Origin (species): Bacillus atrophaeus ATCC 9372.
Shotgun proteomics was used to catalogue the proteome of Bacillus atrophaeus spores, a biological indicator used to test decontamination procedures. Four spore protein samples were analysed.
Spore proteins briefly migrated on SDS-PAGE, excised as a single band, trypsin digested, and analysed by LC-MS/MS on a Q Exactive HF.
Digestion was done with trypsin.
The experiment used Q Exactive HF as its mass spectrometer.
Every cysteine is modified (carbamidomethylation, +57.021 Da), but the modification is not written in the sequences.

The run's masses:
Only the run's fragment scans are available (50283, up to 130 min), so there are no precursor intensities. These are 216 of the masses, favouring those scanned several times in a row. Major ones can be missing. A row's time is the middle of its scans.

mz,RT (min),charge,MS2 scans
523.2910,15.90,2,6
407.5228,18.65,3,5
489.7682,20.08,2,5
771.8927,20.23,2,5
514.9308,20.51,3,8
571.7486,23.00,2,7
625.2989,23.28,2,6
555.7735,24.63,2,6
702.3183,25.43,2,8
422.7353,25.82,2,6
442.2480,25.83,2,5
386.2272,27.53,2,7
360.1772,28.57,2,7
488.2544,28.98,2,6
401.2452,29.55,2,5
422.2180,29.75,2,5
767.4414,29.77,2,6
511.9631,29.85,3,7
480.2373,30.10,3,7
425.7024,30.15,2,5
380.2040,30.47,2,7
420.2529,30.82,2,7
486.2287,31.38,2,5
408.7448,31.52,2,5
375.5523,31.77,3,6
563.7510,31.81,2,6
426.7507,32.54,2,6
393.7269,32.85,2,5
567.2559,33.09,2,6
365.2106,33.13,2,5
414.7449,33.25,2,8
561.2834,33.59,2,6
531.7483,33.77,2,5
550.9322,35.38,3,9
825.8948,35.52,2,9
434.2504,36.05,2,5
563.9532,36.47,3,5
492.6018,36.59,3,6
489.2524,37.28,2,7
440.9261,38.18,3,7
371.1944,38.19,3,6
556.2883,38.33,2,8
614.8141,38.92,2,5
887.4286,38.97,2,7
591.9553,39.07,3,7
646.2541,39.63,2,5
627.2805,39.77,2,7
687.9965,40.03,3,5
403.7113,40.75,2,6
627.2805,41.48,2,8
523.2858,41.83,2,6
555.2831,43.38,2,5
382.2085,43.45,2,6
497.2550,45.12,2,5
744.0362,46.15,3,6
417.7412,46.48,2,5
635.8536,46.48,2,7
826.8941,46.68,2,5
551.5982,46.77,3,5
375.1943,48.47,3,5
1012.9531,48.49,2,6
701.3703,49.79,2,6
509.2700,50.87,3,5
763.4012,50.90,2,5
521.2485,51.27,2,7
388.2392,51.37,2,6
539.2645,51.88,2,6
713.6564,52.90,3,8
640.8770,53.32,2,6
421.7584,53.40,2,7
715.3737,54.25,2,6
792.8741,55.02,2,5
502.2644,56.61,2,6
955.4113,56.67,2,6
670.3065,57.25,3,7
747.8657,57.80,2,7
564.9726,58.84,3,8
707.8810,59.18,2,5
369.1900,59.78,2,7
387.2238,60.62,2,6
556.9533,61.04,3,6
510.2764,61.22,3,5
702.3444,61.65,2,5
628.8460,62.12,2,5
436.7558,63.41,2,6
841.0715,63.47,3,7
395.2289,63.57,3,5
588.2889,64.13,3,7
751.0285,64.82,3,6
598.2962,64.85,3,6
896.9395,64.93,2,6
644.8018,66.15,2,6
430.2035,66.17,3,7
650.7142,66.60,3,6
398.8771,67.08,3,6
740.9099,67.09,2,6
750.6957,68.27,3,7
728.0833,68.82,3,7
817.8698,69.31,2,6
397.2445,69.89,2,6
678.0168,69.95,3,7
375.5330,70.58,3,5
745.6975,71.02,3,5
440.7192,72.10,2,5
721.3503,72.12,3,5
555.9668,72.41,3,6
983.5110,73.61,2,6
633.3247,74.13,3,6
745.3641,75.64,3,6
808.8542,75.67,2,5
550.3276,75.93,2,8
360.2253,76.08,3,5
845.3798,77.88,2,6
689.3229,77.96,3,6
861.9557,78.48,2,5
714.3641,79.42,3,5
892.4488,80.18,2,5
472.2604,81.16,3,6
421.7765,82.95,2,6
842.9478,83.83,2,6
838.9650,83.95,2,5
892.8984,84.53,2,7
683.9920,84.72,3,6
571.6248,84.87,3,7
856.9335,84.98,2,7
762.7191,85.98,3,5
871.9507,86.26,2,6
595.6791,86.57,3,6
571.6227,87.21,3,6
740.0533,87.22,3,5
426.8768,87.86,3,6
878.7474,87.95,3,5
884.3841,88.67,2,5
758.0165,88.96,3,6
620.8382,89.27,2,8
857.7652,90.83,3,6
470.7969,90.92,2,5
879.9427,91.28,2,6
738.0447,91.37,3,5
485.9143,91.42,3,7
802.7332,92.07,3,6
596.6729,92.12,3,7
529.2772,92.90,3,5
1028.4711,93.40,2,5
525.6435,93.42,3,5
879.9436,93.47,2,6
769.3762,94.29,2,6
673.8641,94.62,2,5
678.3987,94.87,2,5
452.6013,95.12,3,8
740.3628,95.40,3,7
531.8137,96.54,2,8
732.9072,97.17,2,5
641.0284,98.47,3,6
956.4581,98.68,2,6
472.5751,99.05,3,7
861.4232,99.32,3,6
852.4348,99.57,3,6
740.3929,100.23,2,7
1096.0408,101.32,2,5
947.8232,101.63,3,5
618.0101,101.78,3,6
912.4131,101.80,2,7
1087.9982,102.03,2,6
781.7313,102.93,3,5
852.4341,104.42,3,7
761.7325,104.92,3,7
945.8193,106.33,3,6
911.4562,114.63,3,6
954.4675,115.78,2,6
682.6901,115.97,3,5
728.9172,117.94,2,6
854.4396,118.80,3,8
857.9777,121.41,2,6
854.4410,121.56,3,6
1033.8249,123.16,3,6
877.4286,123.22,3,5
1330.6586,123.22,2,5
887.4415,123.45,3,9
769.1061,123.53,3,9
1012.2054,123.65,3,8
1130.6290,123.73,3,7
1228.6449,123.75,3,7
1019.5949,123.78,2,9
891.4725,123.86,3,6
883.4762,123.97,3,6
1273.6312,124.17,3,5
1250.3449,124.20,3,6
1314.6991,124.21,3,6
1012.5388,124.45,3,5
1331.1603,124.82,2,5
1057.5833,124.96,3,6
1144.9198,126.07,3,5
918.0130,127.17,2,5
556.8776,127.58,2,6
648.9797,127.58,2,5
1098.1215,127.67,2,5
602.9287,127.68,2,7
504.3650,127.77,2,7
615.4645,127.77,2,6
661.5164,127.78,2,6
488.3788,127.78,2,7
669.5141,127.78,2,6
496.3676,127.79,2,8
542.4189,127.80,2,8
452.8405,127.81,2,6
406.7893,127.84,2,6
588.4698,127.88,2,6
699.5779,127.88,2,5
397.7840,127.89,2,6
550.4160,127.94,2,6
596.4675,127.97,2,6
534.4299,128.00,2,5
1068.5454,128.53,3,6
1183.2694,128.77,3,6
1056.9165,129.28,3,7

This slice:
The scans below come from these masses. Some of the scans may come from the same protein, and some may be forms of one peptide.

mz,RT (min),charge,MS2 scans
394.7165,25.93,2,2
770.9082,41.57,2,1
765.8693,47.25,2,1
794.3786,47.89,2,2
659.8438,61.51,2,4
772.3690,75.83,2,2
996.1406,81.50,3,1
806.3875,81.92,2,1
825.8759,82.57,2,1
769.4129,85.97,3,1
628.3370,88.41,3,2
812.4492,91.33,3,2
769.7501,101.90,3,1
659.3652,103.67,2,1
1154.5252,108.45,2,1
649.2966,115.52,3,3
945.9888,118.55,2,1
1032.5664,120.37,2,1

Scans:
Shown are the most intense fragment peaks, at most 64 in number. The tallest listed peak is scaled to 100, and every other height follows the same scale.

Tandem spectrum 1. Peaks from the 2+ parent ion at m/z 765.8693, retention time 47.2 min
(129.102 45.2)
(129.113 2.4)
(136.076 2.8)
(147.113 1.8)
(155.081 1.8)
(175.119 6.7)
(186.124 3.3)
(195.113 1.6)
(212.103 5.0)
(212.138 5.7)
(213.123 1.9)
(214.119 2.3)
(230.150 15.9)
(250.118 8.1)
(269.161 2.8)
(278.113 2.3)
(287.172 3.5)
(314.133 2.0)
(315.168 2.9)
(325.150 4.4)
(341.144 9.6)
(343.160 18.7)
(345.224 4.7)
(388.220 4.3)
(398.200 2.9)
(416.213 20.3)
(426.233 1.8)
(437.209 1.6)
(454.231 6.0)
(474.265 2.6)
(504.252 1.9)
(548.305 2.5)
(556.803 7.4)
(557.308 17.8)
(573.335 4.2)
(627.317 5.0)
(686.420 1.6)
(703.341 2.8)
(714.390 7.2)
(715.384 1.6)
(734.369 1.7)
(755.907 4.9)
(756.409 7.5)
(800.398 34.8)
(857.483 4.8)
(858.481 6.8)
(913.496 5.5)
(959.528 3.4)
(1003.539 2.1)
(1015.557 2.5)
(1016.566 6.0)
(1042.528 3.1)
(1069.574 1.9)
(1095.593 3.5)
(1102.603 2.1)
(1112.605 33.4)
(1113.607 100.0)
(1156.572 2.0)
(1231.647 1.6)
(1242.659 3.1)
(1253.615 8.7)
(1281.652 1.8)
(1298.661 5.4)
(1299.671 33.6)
Assignment: NYPNELPAQSQNR, 99%
Protein: Short chain dehydrogenase (BATR1942_20815, A0ABN3ZJG4)
Peak annotations: y1 (175.119); y4 (504.252); y6 (703.341); y7 (800.398); y8 (913.496); y9 (1042.528); y10 (1156.572); y11 (1253.615); y11 2+ (627.317); b2 (278.113); a2 (250.118); imm. R (129.113); imm. Y (136.076)

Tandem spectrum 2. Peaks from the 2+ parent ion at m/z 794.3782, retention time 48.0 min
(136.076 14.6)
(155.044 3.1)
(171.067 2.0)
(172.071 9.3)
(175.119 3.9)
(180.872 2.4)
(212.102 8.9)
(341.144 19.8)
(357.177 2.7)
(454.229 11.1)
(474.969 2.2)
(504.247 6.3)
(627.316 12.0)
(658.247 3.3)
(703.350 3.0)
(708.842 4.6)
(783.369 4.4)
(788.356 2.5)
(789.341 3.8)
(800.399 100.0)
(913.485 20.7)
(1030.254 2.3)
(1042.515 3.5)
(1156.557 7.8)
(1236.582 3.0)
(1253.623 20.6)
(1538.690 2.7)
Against scan 1, this peptide measures about 57.02 Da heavier. Shared peaks include scan 1's y4, y6, y7, y8, y9, y10, y11 and y11 2+.
Assignment: GNYPNELPAQSQNR, 99%
Protein: Short chain dehydrogenase (BATR1942_20815, A0ABN3ZJG4)
Peak annotations: y1 (175.119); y4 (504.247); y6 (703.350); y7 (800.399); y8 (913.485); y9 (1042.515); y10 (1156.557); y11 (1253.623); y11 2+ (627.316); y12 2+ (708.842); b2 (172.071); b7 (788.356); y7-NH3 (783.369); y11-NH3 (1236.582); b2-NH3 (155.044); b6-NH3 (658.247); PN internal (212.102); PNE internal (341.144); NEL internal (357.177); PNEL internal (454.229); imm. Y (136.076)

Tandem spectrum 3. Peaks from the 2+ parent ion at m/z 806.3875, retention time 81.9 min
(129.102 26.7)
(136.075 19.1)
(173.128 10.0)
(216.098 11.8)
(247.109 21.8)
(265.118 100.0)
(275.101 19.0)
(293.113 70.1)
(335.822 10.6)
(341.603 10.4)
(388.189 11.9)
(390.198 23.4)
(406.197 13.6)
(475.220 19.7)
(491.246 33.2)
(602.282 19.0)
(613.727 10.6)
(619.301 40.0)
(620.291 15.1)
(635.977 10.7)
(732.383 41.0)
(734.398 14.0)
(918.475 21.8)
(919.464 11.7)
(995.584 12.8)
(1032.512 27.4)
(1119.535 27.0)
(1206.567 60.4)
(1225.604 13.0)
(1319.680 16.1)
Assignment: EYISSNWIQTNEK, 99%
Protein: Alpha-1,4 glucan phosphorylase (BATR1942_13275, A0ABM5M046)
Peak annotations: y3 (390.198); y4 (491.246); y5 (619.301); y6 (732.383); y7 (918.475); y8 (1032.512); y9 (1119.535); y10 (1206.567); y11 (1319.680); b2 (293.113); b3 (406.197); y1-H2O (129.102); y5-NH3 (602.282); b2-H2O (275.101); b3-H2O (388.189); b4-H2O (475.220); a2 (265.118); TN internal (216.098); imm. Y (136.075)

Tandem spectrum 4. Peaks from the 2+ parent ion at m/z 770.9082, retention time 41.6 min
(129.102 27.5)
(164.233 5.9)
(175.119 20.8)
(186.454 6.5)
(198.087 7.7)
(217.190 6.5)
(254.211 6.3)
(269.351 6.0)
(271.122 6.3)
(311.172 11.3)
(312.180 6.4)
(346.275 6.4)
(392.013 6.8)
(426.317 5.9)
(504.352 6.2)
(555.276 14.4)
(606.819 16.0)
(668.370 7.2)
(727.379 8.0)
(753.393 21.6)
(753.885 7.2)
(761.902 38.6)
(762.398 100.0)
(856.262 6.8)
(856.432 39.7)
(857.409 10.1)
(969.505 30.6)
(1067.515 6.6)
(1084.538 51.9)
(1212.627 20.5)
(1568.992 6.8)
Assignment: QSIKDISSEQLHR, 99%
Protein: Short chain dehydrogenase (BATR1942_20815, A0ABN3ZJG4)
Peak annotations: y1 (175.119); y2 (312.180); y7 (856.432); y8 (969.505); y9 (1084.538); y10 (1212.627); y10 2+ (606.819); y9-NH3 (1067.515); b2-H2O (198.087); b3-H2O (311.172); b5-NH3 (555.276); b6-NH3 (668.370); prec-H2O 2+ (761.902); prec-NH3 2+ (762.398)

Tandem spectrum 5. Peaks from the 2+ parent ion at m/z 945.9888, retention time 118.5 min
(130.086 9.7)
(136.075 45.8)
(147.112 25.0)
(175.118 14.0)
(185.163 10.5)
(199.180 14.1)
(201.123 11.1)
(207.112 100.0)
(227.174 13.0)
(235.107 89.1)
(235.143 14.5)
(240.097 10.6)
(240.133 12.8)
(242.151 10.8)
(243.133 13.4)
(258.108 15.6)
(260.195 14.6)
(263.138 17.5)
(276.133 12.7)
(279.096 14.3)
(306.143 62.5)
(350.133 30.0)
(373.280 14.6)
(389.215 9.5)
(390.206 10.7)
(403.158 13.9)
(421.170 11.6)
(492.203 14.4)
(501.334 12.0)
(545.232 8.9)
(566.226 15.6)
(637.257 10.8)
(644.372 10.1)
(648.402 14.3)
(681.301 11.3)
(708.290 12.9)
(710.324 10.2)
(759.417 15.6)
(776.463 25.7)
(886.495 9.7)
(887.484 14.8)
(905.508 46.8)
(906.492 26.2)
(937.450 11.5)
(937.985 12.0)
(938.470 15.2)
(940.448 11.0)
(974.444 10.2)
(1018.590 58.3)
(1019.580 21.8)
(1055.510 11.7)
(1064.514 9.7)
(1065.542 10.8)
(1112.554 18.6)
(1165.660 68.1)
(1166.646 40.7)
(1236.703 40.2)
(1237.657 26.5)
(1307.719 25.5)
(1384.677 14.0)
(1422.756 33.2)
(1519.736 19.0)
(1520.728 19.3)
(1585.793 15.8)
Assignment: SFAYDAAFIEQFQLIK, 99%
Protein: Alpha-1,4 glucan phosphorylase (BATR1942_13275, A0ABM5M046)
Peak annotations: y1 (147.112); y2 (260.195); y3 (373.280); y4 (501.334); y5 (648.402); y6 (776.463); y7 (905.508); y8 (1018.590); y9 (1165.660); y10 (1236.703); y11 (1307.719); y12 (1422.756); b2 (235.107); b3 (306.143); y1-NH3 (130.086); y7-H2O (887.484); b5-H2O (566.226); b6-H2O (637.257); b7-H2O (708.290); a2 (207.112); LI-CO internal (199.180); LI internal (227.174); EQ-H2O internal (240.097); QL internal (242.151); IE internal (243.133); EQ internal (258.108); QF internal (276.133); YD internal (279.096); AYD internal (350.133); FQL internal (389.215); AYDA internal (421.170); imm. Y (136.075)

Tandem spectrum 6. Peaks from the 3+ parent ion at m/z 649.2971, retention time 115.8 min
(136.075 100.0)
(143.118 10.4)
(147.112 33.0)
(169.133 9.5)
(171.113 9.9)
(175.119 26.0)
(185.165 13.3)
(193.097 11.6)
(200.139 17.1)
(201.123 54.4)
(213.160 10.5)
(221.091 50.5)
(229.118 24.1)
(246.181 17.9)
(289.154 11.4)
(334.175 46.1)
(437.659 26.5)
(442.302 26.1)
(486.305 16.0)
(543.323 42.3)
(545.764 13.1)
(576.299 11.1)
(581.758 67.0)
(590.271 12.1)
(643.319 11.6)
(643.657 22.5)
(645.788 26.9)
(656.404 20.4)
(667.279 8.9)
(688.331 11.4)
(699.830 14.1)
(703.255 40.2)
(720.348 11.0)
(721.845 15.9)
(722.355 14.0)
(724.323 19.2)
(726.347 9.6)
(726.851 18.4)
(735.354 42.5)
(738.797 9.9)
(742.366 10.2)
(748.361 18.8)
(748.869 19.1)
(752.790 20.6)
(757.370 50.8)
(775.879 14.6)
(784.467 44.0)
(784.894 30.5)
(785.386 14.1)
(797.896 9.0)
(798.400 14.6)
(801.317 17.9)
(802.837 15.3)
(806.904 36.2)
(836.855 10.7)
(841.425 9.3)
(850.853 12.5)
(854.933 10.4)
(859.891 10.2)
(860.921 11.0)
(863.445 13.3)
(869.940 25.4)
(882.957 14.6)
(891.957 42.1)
Assignment: none found

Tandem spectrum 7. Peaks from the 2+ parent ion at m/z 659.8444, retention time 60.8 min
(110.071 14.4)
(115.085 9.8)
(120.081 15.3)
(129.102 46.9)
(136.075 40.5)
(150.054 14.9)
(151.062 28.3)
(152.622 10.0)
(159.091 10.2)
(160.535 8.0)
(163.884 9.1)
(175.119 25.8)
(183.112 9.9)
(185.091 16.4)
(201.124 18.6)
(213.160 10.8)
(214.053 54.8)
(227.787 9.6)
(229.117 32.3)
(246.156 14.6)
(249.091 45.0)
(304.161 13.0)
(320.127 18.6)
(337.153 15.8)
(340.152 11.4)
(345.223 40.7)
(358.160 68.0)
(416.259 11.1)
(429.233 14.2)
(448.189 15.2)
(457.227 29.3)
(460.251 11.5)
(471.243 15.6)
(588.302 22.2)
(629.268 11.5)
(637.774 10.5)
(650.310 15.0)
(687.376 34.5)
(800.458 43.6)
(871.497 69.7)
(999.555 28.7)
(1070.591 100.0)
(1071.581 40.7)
Assignment: TM(ox)AQALVQDGIR, 99%
Protein: Short chain dehydrogenase (BATR1942_20815, A0ABN3ZJG4)
Peak annotations: y1 (175.119); y3 (345.223); y4 (460.251); y5 (588.302); y6 (687.376); y7 (800.458); y8 (871.497); y9 (999.555); y10 (1070.591); b2 (249.091); b3 (320.127); b4 (448.189); b2-CH4SO (185.091); LV internal (213.160)

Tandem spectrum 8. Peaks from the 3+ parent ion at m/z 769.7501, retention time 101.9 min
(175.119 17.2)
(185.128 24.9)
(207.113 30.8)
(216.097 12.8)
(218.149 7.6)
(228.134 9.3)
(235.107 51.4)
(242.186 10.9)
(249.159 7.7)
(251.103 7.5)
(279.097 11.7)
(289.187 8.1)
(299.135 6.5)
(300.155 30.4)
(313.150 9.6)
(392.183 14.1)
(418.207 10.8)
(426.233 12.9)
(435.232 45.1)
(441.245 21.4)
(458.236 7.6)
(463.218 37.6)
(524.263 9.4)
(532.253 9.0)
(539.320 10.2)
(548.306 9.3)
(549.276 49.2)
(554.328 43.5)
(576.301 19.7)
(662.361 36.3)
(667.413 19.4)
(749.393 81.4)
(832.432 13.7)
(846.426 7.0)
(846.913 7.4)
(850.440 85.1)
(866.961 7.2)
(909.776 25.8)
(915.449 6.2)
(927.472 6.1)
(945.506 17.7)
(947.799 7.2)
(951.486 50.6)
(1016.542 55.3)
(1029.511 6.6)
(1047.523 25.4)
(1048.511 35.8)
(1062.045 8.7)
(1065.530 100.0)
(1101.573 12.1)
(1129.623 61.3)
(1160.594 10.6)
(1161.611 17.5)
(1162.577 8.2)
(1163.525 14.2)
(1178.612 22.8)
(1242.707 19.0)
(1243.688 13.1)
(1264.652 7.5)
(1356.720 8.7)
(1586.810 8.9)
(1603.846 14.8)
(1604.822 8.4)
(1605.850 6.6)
Assignment: AIDYLKPGSAIINTTSINPYR, 99%
Protein: Short chain dehydrogenase (BATR1942_20815, A0ABN3ZJG4)
Peak annotations: y1 (175.119); y3 (435.232); y4 (549.276); y5 (662.361); y6 (749.393); y7 (850.440); y8 (951.486); y9 (1065.530); y10 (1178.612); y15 (1603.846); b2 (185.128); b3 (300.155); b4 (463.218); b5 (576.301); b9 (945.506); b10 (1016.542); b11 (1129.623); b12 (1242.707); y3-NH3 (418.207); y4-NH3 (532.253); y7-H2O (832.432); y9-H2O (1047.523); y9-NH3 (1048.511); y9-H2O 2+ (524.263); y10-H2O (1160.594); y15-NH3 (1586.810); a5 (548.306); NT internal (216.097); IN internal (228.134); LK internal (242.186); DY-CO internal (251.103); DY internal (279.097); PGSA internal (313.150); IDY internal (392.183); PGSAI internal (426.233); PGSAII internal (539.320)

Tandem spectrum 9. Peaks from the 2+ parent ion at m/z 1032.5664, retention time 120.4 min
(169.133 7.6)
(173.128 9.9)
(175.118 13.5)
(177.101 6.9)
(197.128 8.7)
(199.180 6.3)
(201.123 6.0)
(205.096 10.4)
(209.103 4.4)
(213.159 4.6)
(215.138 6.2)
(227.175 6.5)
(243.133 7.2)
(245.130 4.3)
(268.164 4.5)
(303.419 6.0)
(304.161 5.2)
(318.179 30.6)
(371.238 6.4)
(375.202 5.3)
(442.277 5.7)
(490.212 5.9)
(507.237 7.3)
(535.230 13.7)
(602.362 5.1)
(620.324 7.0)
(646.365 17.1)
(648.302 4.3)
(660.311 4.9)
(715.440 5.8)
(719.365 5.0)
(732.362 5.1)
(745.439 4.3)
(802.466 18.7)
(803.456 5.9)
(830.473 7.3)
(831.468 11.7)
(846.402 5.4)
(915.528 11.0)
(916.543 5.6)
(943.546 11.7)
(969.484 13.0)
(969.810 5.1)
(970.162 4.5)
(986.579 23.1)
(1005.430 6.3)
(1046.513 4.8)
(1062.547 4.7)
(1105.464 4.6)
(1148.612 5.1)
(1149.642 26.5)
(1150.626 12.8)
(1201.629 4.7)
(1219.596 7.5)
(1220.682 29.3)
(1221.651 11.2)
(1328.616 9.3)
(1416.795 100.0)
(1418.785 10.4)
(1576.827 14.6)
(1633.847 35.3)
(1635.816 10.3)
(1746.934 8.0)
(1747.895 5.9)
Assignment: GFIIGCPVAYALGVGFAPVR, 90%
Protein: Adenine phosphoribosyltransferase (apt, A0ABM5LZE5)
Peak annotations: y1 (175.118); y3 (371.238); y4 (442.277); y6 (646.365); y7 (745.439); y8 (802.466); y9 (915.528); y10 (986.579); y11 (1149.642); y12 (1220.682); y14 (1416.795); y15 (1576.827); y16 (1633.847); y17 (1746.934); b2 (205.096); b3 (318.179); a2 (177.101); PV-CO internal (169.133); PV internal (197.128); II-CO internal (199.180); II internal (227.175); PVA internal (268.164); VGFA internal (375.202)

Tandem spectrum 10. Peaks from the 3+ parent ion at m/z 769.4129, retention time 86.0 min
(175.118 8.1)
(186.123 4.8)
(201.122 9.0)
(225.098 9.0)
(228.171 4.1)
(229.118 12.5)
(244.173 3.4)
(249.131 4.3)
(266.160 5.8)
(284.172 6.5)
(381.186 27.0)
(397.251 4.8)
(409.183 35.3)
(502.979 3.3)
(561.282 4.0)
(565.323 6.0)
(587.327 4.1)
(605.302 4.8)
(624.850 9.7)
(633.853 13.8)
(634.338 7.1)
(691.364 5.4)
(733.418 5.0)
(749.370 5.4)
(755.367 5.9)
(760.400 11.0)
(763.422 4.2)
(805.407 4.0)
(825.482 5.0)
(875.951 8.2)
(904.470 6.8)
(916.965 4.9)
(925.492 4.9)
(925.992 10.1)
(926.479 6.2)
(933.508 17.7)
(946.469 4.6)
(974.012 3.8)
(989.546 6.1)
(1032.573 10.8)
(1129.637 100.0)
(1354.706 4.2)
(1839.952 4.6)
Assignment: EVVKVDYGLEYGKDVLTIHK selected as M+1, 90%
Protein: Adenine phosphoribosyltransferase (apt, A0ABM5LZE5)
Peak annotations: y2 (284.172); y3 (397.251); y7 (825.482); y10 2+ (587.327); y15 2+ (875.951); y16 2+ (925.492); y17 2+ (989.546); b2 (229.118); b16 2+ (904.470); y2-H2O (266.160); y16-NH3 2+ (916.965); a2 (201.122); prec-NH3 3+ (763.422); y16 2+ 13C (925.992)

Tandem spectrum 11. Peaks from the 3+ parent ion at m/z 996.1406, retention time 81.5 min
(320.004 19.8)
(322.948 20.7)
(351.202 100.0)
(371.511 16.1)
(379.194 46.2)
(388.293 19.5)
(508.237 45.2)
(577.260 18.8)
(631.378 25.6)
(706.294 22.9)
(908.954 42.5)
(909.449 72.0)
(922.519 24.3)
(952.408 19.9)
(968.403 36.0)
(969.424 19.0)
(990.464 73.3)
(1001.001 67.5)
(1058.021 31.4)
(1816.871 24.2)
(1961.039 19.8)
Assignment: QPGIESEMNPSPVYEYENYKGADKLK, 60%; or another sequence or form, 40%
Protein: Short chain dehydrogenase (BATR1942_20815, A0ABN3ZJG4), if the peptide is right
Peak annotations: y3 (388.293); y6 (631.378); y8 (922.519); y15 2+ (908.954); y17 2+ (1001.001); y18 2+ (1058.021); b4-NH3 (379.194); b5-NH3 (508.237); b9-H2O (968.403); prec-NH3 3+ (990.464); y15 2+ 13C (909.449)

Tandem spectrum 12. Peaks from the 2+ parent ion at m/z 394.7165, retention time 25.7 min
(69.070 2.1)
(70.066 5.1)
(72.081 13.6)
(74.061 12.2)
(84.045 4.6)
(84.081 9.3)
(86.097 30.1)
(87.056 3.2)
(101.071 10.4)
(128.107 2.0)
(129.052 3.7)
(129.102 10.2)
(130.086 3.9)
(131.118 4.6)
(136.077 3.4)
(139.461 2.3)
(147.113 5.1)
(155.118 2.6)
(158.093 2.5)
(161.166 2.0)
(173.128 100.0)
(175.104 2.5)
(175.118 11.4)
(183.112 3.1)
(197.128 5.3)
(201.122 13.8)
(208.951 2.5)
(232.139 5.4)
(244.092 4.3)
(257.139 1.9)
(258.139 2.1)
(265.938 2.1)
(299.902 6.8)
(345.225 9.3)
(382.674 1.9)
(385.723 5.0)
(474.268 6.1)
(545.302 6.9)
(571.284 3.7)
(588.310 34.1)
Assignment: TVNELGR, 99%
Protein: Short chain dehydrogenase (BATR1942_20815, A0ABN3ZJG4)
Peak annotations: y1 (175.118); y2 (232.139); y3 (345.225); y4 (474.268); y5 (588.310); b2 (201.122); y1-NH3 (158.093); y5-NH3 (571.284); b2-H2O (183.112); a1 (74.061); a2 (173.128); NE internal (244.092); imm. V (72.081); imm. E-H2O (84.045); imm. L/I (86.097); imm. N (87.056)

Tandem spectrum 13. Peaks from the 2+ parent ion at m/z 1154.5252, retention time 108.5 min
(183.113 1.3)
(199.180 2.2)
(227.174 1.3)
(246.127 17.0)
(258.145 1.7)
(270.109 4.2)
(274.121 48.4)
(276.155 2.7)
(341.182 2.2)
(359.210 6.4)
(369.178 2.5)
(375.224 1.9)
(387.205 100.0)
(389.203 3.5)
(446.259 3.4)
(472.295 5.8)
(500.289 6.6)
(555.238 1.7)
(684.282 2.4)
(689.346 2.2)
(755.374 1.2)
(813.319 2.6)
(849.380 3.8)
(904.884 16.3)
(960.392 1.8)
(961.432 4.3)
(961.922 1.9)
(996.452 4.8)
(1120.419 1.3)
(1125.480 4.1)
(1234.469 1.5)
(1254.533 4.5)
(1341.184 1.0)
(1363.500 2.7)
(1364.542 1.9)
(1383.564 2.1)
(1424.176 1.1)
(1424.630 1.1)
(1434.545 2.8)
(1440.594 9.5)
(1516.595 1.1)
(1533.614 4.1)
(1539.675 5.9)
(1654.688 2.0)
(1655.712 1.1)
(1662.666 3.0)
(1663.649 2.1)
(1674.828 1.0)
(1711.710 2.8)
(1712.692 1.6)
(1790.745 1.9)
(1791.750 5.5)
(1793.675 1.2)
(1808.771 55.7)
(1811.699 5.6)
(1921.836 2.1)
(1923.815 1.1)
Assignment: CLLIPGDVGEEEFCNEAVEK, 99%
Protein: Short chain dehydrogenase (BATR1942_20815, A0ABN3ZJG4)
Peak annotations: y2 (276.155); y3 (375.224); y4 (446.259); y6 (689.346); y7 (849.380); y8 (996.452); y9 (1125.480); y10 (1254.533); y11 (1383.564); y12 (1440.594); y13 (1539.675); y14 (1654.688); y15 (1711.710); y16 (1808.771); y16 2+ (904.884); y17 (1921.836); y17 2+ (961.432); b2 (274.121); b3 (387.205); b4 (500.289); y2-H2O (258.145); y16-H2O (1790.745); y16-NH3 (1791.750); a2 (246.127); a3 (359.210); a4 (472.295); LL-CO internal (199.180); LL internal (227.174); PGD internal (270.109); PGDV internal (369.178); PGDVGE internal (555.238)

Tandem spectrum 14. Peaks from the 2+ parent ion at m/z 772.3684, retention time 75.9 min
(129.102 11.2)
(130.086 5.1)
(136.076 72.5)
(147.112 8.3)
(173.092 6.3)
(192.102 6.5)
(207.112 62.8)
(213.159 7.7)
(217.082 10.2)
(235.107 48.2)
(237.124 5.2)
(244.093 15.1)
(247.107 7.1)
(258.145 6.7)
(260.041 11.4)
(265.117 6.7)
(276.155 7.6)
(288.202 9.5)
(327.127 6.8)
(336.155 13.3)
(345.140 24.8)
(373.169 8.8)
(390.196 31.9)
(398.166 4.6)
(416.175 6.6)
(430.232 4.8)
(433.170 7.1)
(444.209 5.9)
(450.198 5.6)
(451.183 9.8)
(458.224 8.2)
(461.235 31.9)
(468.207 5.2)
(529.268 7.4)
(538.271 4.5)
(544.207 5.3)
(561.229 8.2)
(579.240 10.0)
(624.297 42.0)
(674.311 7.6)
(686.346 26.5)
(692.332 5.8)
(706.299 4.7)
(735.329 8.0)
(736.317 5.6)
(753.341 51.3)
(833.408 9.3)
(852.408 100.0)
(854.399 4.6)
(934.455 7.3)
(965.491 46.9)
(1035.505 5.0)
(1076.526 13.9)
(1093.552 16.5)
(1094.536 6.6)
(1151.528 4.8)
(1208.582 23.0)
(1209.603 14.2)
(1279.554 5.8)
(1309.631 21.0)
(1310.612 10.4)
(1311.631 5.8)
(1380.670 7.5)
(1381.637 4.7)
Assignment: YATDQIVEYANEK, 99%
Protein: Adenine phosphoribosyltransferase (apt, A0ABM5LZE5)
Peak annotations: y1 (147.112); y2 (276.155); y3 (390.196); y4 (461.235); y5 (624.297); y6 (753.341); y7 (852.408); y8 (965.491); y9 (1093.552); y10 (1208.582); y11 (1309.631); y12 (1380.670); b2 (235.107); b3 (336.155); b4 (451.183); b5 (579.240); y1-H2O (129.102); y1-NH3 (130.086); y2-H2O (258.145); y3-NH3 (373.169); y4-NH3 (444.209); y6-H2O (735.329); y6-NH3 (736.317); y9-NH3 (1076.526); y9-H2O 2+ (538.271); b4-H2O (433.170); b5-H2O (561.229); b6-H2O (674.311); a2 (207.112); AT internal (173.092); IV internal (213.159); TD internal (217.082); DQ internal (244.093); TDQ-H2O internal (327.127); TDQ internal (345.140); ATDQ internal (416.175); TDQI internal (458.224); imm. Y (136.076)

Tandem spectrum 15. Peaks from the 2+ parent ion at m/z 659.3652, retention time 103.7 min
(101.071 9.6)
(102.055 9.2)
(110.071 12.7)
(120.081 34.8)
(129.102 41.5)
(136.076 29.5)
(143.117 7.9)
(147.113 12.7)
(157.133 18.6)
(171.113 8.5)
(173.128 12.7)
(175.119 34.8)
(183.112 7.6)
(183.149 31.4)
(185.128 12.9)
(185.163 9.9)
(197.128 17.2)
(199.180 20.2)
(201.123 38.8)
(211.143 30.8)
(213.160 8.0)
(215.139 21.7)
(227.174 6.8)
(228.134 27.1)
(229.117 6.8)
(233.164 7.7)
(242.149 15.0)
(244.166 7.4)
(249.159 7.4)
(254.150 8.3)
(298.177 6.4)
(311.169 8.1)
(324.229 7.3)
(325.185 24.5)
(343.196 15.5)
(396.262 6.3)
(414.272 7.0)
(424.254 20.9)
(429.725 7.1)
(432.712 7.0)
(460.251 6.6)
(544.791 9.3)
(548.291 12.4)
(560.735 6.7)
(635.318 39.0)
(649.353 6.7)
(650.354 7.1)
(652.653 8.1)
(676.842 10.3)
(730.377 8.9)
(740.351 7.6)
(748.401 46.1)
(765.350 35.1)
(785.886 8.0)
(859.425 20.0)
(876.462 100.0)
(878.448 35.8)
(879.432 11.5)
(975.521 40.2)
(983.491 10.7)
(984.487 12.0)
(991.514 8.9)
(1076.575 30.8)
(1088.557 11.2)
Assignment: AGLTVQLSMLER, 99%
Protein: N-deacylase (BATR1942_10210, A0ABM5LYK5)
Peak annotations: y1 (175.119); y4 (548.291); y5 (635.318); y6 (748.401); y7 (876.462); y8 (975.521); y9 (1076.575); b3 (242.149); b4 (343.196); y7-NH3 (859.425); y7-H2O 2+ (429.725); b4-H2O (325.185); b5-H2O (424.254); a2 (101.071); prec-H2O 2+ (650.354); imm. E (102.055)

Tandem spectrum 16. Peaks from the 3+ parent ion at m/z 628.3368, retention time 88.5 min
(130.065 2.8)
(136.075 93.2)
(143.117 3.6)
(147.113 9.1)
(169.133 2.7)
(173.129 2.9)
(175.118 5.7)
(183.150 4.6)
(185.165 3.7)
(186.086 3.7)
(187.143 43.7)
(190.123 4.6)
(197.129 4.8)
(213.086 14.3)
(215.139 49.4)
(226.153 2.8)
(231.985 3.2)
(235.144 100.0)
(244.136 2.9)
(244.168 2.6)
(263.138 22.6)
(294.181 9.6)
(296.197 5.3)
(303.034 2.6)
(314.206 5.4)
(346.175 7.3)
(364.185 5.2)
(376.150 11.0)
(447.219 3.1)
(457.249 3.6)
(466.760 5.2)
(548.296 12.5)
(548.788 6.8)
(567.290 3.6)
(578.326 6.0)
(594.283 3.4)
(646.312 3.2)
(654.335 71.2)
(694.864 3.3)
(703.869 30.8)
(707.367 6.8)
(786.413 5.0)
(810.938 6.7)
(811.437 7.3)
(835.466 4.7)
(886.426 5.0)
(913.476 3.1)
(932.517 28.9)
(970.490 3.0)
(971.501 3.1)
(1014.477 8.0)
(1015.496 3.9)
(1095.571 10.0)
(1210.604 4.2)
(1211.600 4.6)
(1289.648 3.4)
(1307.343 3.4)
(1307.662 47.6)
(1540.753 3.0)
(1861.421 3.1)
Assignment: YVTIVPDYPKEGVQFK, 99%
Protein: Adenine phosphoribosyltransferase (apt, A0ABM5LZE5)
Peak annotations: y1 (147.113); y2 (294.181); y5 (578.326); y6 (707.367); y7 (835.466); y8 (932.517); y8 2+ (466.760); y9 (1095.571); y9 2+ (548.296); y10 (1210.604); y11 (1307.662); y11 2+ (654.335); y12 2+ (703.869); y14 2+ (810.938); b2 (263.138); b3 (364.185); y11-H2O (1289.648); y12-H2O 2+ (694.864); b3-H2O (346.175); b14-H2O 2+ (786.413); a2 (235.144); VP-CO internal (169.133); TI-CO internal (187.143); VP internal (197.129); PD internal (213.086); TI internal (215.139); PK internal (226.153); VTI-H2O internal (296.197); VTI internal (314.206); PDY internal (376.150); imm. Y (136.075); y14 2+ 13C (811.437); y10 13C (1211.600)

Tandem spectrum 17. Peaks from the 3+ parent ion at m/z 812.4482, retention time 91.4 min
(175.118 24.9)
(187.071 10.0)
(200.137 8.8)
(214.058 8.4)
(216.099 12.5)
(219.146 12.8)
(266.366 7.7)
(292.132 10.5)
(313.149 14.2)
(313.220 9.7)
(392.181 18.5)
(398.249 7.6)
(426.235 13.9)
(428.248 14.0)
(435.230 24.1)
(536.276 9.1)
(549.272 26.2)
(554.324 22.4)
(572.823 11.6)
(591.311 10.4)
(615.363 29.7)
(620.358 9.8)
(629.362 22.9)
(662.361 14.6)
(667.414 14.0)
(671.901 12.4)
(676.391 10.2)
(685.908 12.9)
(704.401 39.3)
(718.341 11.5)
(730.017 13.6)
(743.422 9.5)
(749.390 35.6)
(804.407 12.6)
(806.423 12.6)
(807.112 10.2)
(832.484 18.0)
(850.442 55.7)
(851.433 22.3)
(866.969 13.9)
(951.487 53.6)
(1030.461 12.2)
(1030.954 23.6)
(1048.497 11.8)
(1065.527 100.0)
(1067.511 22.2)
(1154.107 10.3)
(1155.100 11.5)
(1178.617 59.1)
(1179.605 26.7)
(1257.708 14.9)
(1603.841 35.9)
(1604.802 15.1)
Compared with scan 8, this peptide measures about 128.09 Da heavier. Shared peaks include scan 8's y4, y5, y6, y7, y8, y9, y10 and y15. Moved by the same mass: scan 8's b2 to 313.220 (b3 here), b3 to 428.248 (b4 here), b4 to 591.311 (b5 here), b5 to 704.401 (b6 here), b11 to 1257.708 (b12 here).
Assignment: KAIDYLKPGSAIINTTSINPYR, 99%
Protein: Short chain dehydrogenase (BATR1942_20815, A0ABN3ZJG4)
Peak annotations: y1 (175.118); y3 (435.230); y4 (549.272); y5 (662.361); y6 (749.390); y7 (850.442); y8 (951.487); y9 (1065.527); y10 (1178.617); y15 (1603.841); y21 2+ (1154.107); b2 (200.137); b3 (313.220); b4 (428.248); b5 (591.311); b6 (704.401); b7 (832.484); b11 2+ (572.823); b12 (1257.708); b12 2+ (629.362); b13 2+ (685.908); y9-NH3 (1048.497); b12-H2O 2+ (620.358); NT internal (216.099); PGSA internal (313.149); IDY internal (392.181); PGSAI internal (426.235)

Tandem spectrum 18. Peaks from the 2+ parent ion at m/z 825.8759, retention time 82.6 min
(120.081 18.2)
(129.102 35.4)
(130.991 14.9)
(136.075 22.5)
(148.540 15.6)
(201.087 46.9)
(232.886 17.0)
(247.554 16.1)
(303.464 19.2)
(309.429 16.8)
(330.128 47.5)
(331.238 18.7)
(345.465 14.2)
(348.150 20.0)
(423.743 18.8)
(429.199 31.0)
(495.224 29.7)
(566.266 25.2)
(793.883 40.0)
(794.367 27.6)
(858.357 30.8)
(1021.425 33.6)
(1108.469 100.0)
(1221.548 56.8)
Assignment: AEEVLSYYENGGYR selected as M+1, 90%
Protein: Alpha-1,4 glucan phosphorylase (BATR1942_13275, A0ABM5M046)
Peak annotations: y5 (566.266); y8 (1021.425); y9 (1108.469); y10 (1221.548); b2 (201.087); b3 (330.128); b4 (429.199); imm. Y (136.075)

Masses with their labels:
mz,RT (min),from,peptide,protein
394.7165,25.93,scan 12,TVNELGR,Short chain dehydrogenase (A0ABN3ZJG4)
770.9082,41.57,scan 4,QSIKDISSEQLHR,Short chain dehydrogenase (A0ABN3ZJG4)
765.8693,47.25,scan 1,NYPNELPAQSQNR,Short chain dehydrogenase (A0ABN3ZJG4)
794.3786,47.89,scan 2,GNYPNELPAQSQNR,Short chain dehydrogenase (A0ABN3ZJG4)
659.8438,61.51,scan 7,TM(ox)AQALVQDGIR,Short chain dehydrogenase (A0ABN3ZJG4)
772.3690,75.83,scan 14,YATDQIVEYANEK,apt
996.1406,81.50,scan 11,QPGIESEMNPSPVYEYENYKGADKLK (uncertain),"Short chain dehydrogenase (A0ABN3ZJG4), if the peptide is right"
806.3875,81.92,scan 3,EYISSNWIQTNEK,"Alpha-1,4 glucan phosphorylase (A0ABM5M046)"
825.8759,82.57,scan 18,AEEVLSYYENGGYR selected as M+1,"Alpha-1,4 glucan phosphorylase (A0ABM5M046)"
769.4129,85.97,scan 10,EVVKVDYGLEYGKDVLTIHK selected as M+1,apt
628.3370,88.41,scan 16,YVTIVPDYPKEGVQFK,apt
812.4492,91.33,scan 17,KAIDYLKPGSAIINTTSINPYR,Short chain dehydrogenase (A0ABN3ZJG4)
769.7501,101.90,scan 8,AIDYLKPGSAIINTTSINPYR,Short chain dehydrogenase (A0ABN3ZJG4)
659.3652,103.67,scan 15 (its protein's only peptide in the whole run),AGLTVQLSMLER,N-deacylase (A0ABM5LYK5) (rests on one peptide)
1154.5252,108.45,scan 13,CLLIPGDVGEEEFCNEAVEK,Short chain dehydrogenase (A0ABN3ZJG4)
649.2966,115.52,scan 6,unassigned,-
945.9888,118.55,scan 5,SFAYDAAFIEQFQLIK,"Alpha-1,4 glucan phosphorylase (A0ABM5M046)"
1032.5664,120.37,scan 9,GFIIGCPVAYALGVGFAPVR,apt

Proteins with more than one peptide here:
- Scans 1, 2, 4, 7, 8, 12, 13 and 17: 8 peptides of Short chain dehydrogenase (BATR1942_20815, A0ABN3ZJG4). These scans cover residues 2-15, 94-120, 135-147, 162-183 and 204-215 of its 286 residues. Scan 11 may belong here too.
- Scans 3, 5 and 18: 3 peptides of Alpha-1,4 glucan phosphorylase (BATR1942_13275, A0ABM5M046). These scans cover residues 42-54, 489-504 and 681-694 of its 798 residues.
- Scans 9, 10, 14 and 16: 4 peptides of Adenine phosphoribosyltransferase (apt, A0ABM5LZE5). These scans cover residues 6-21, 35-47, 59-78 and 86-105 of its 170 residues.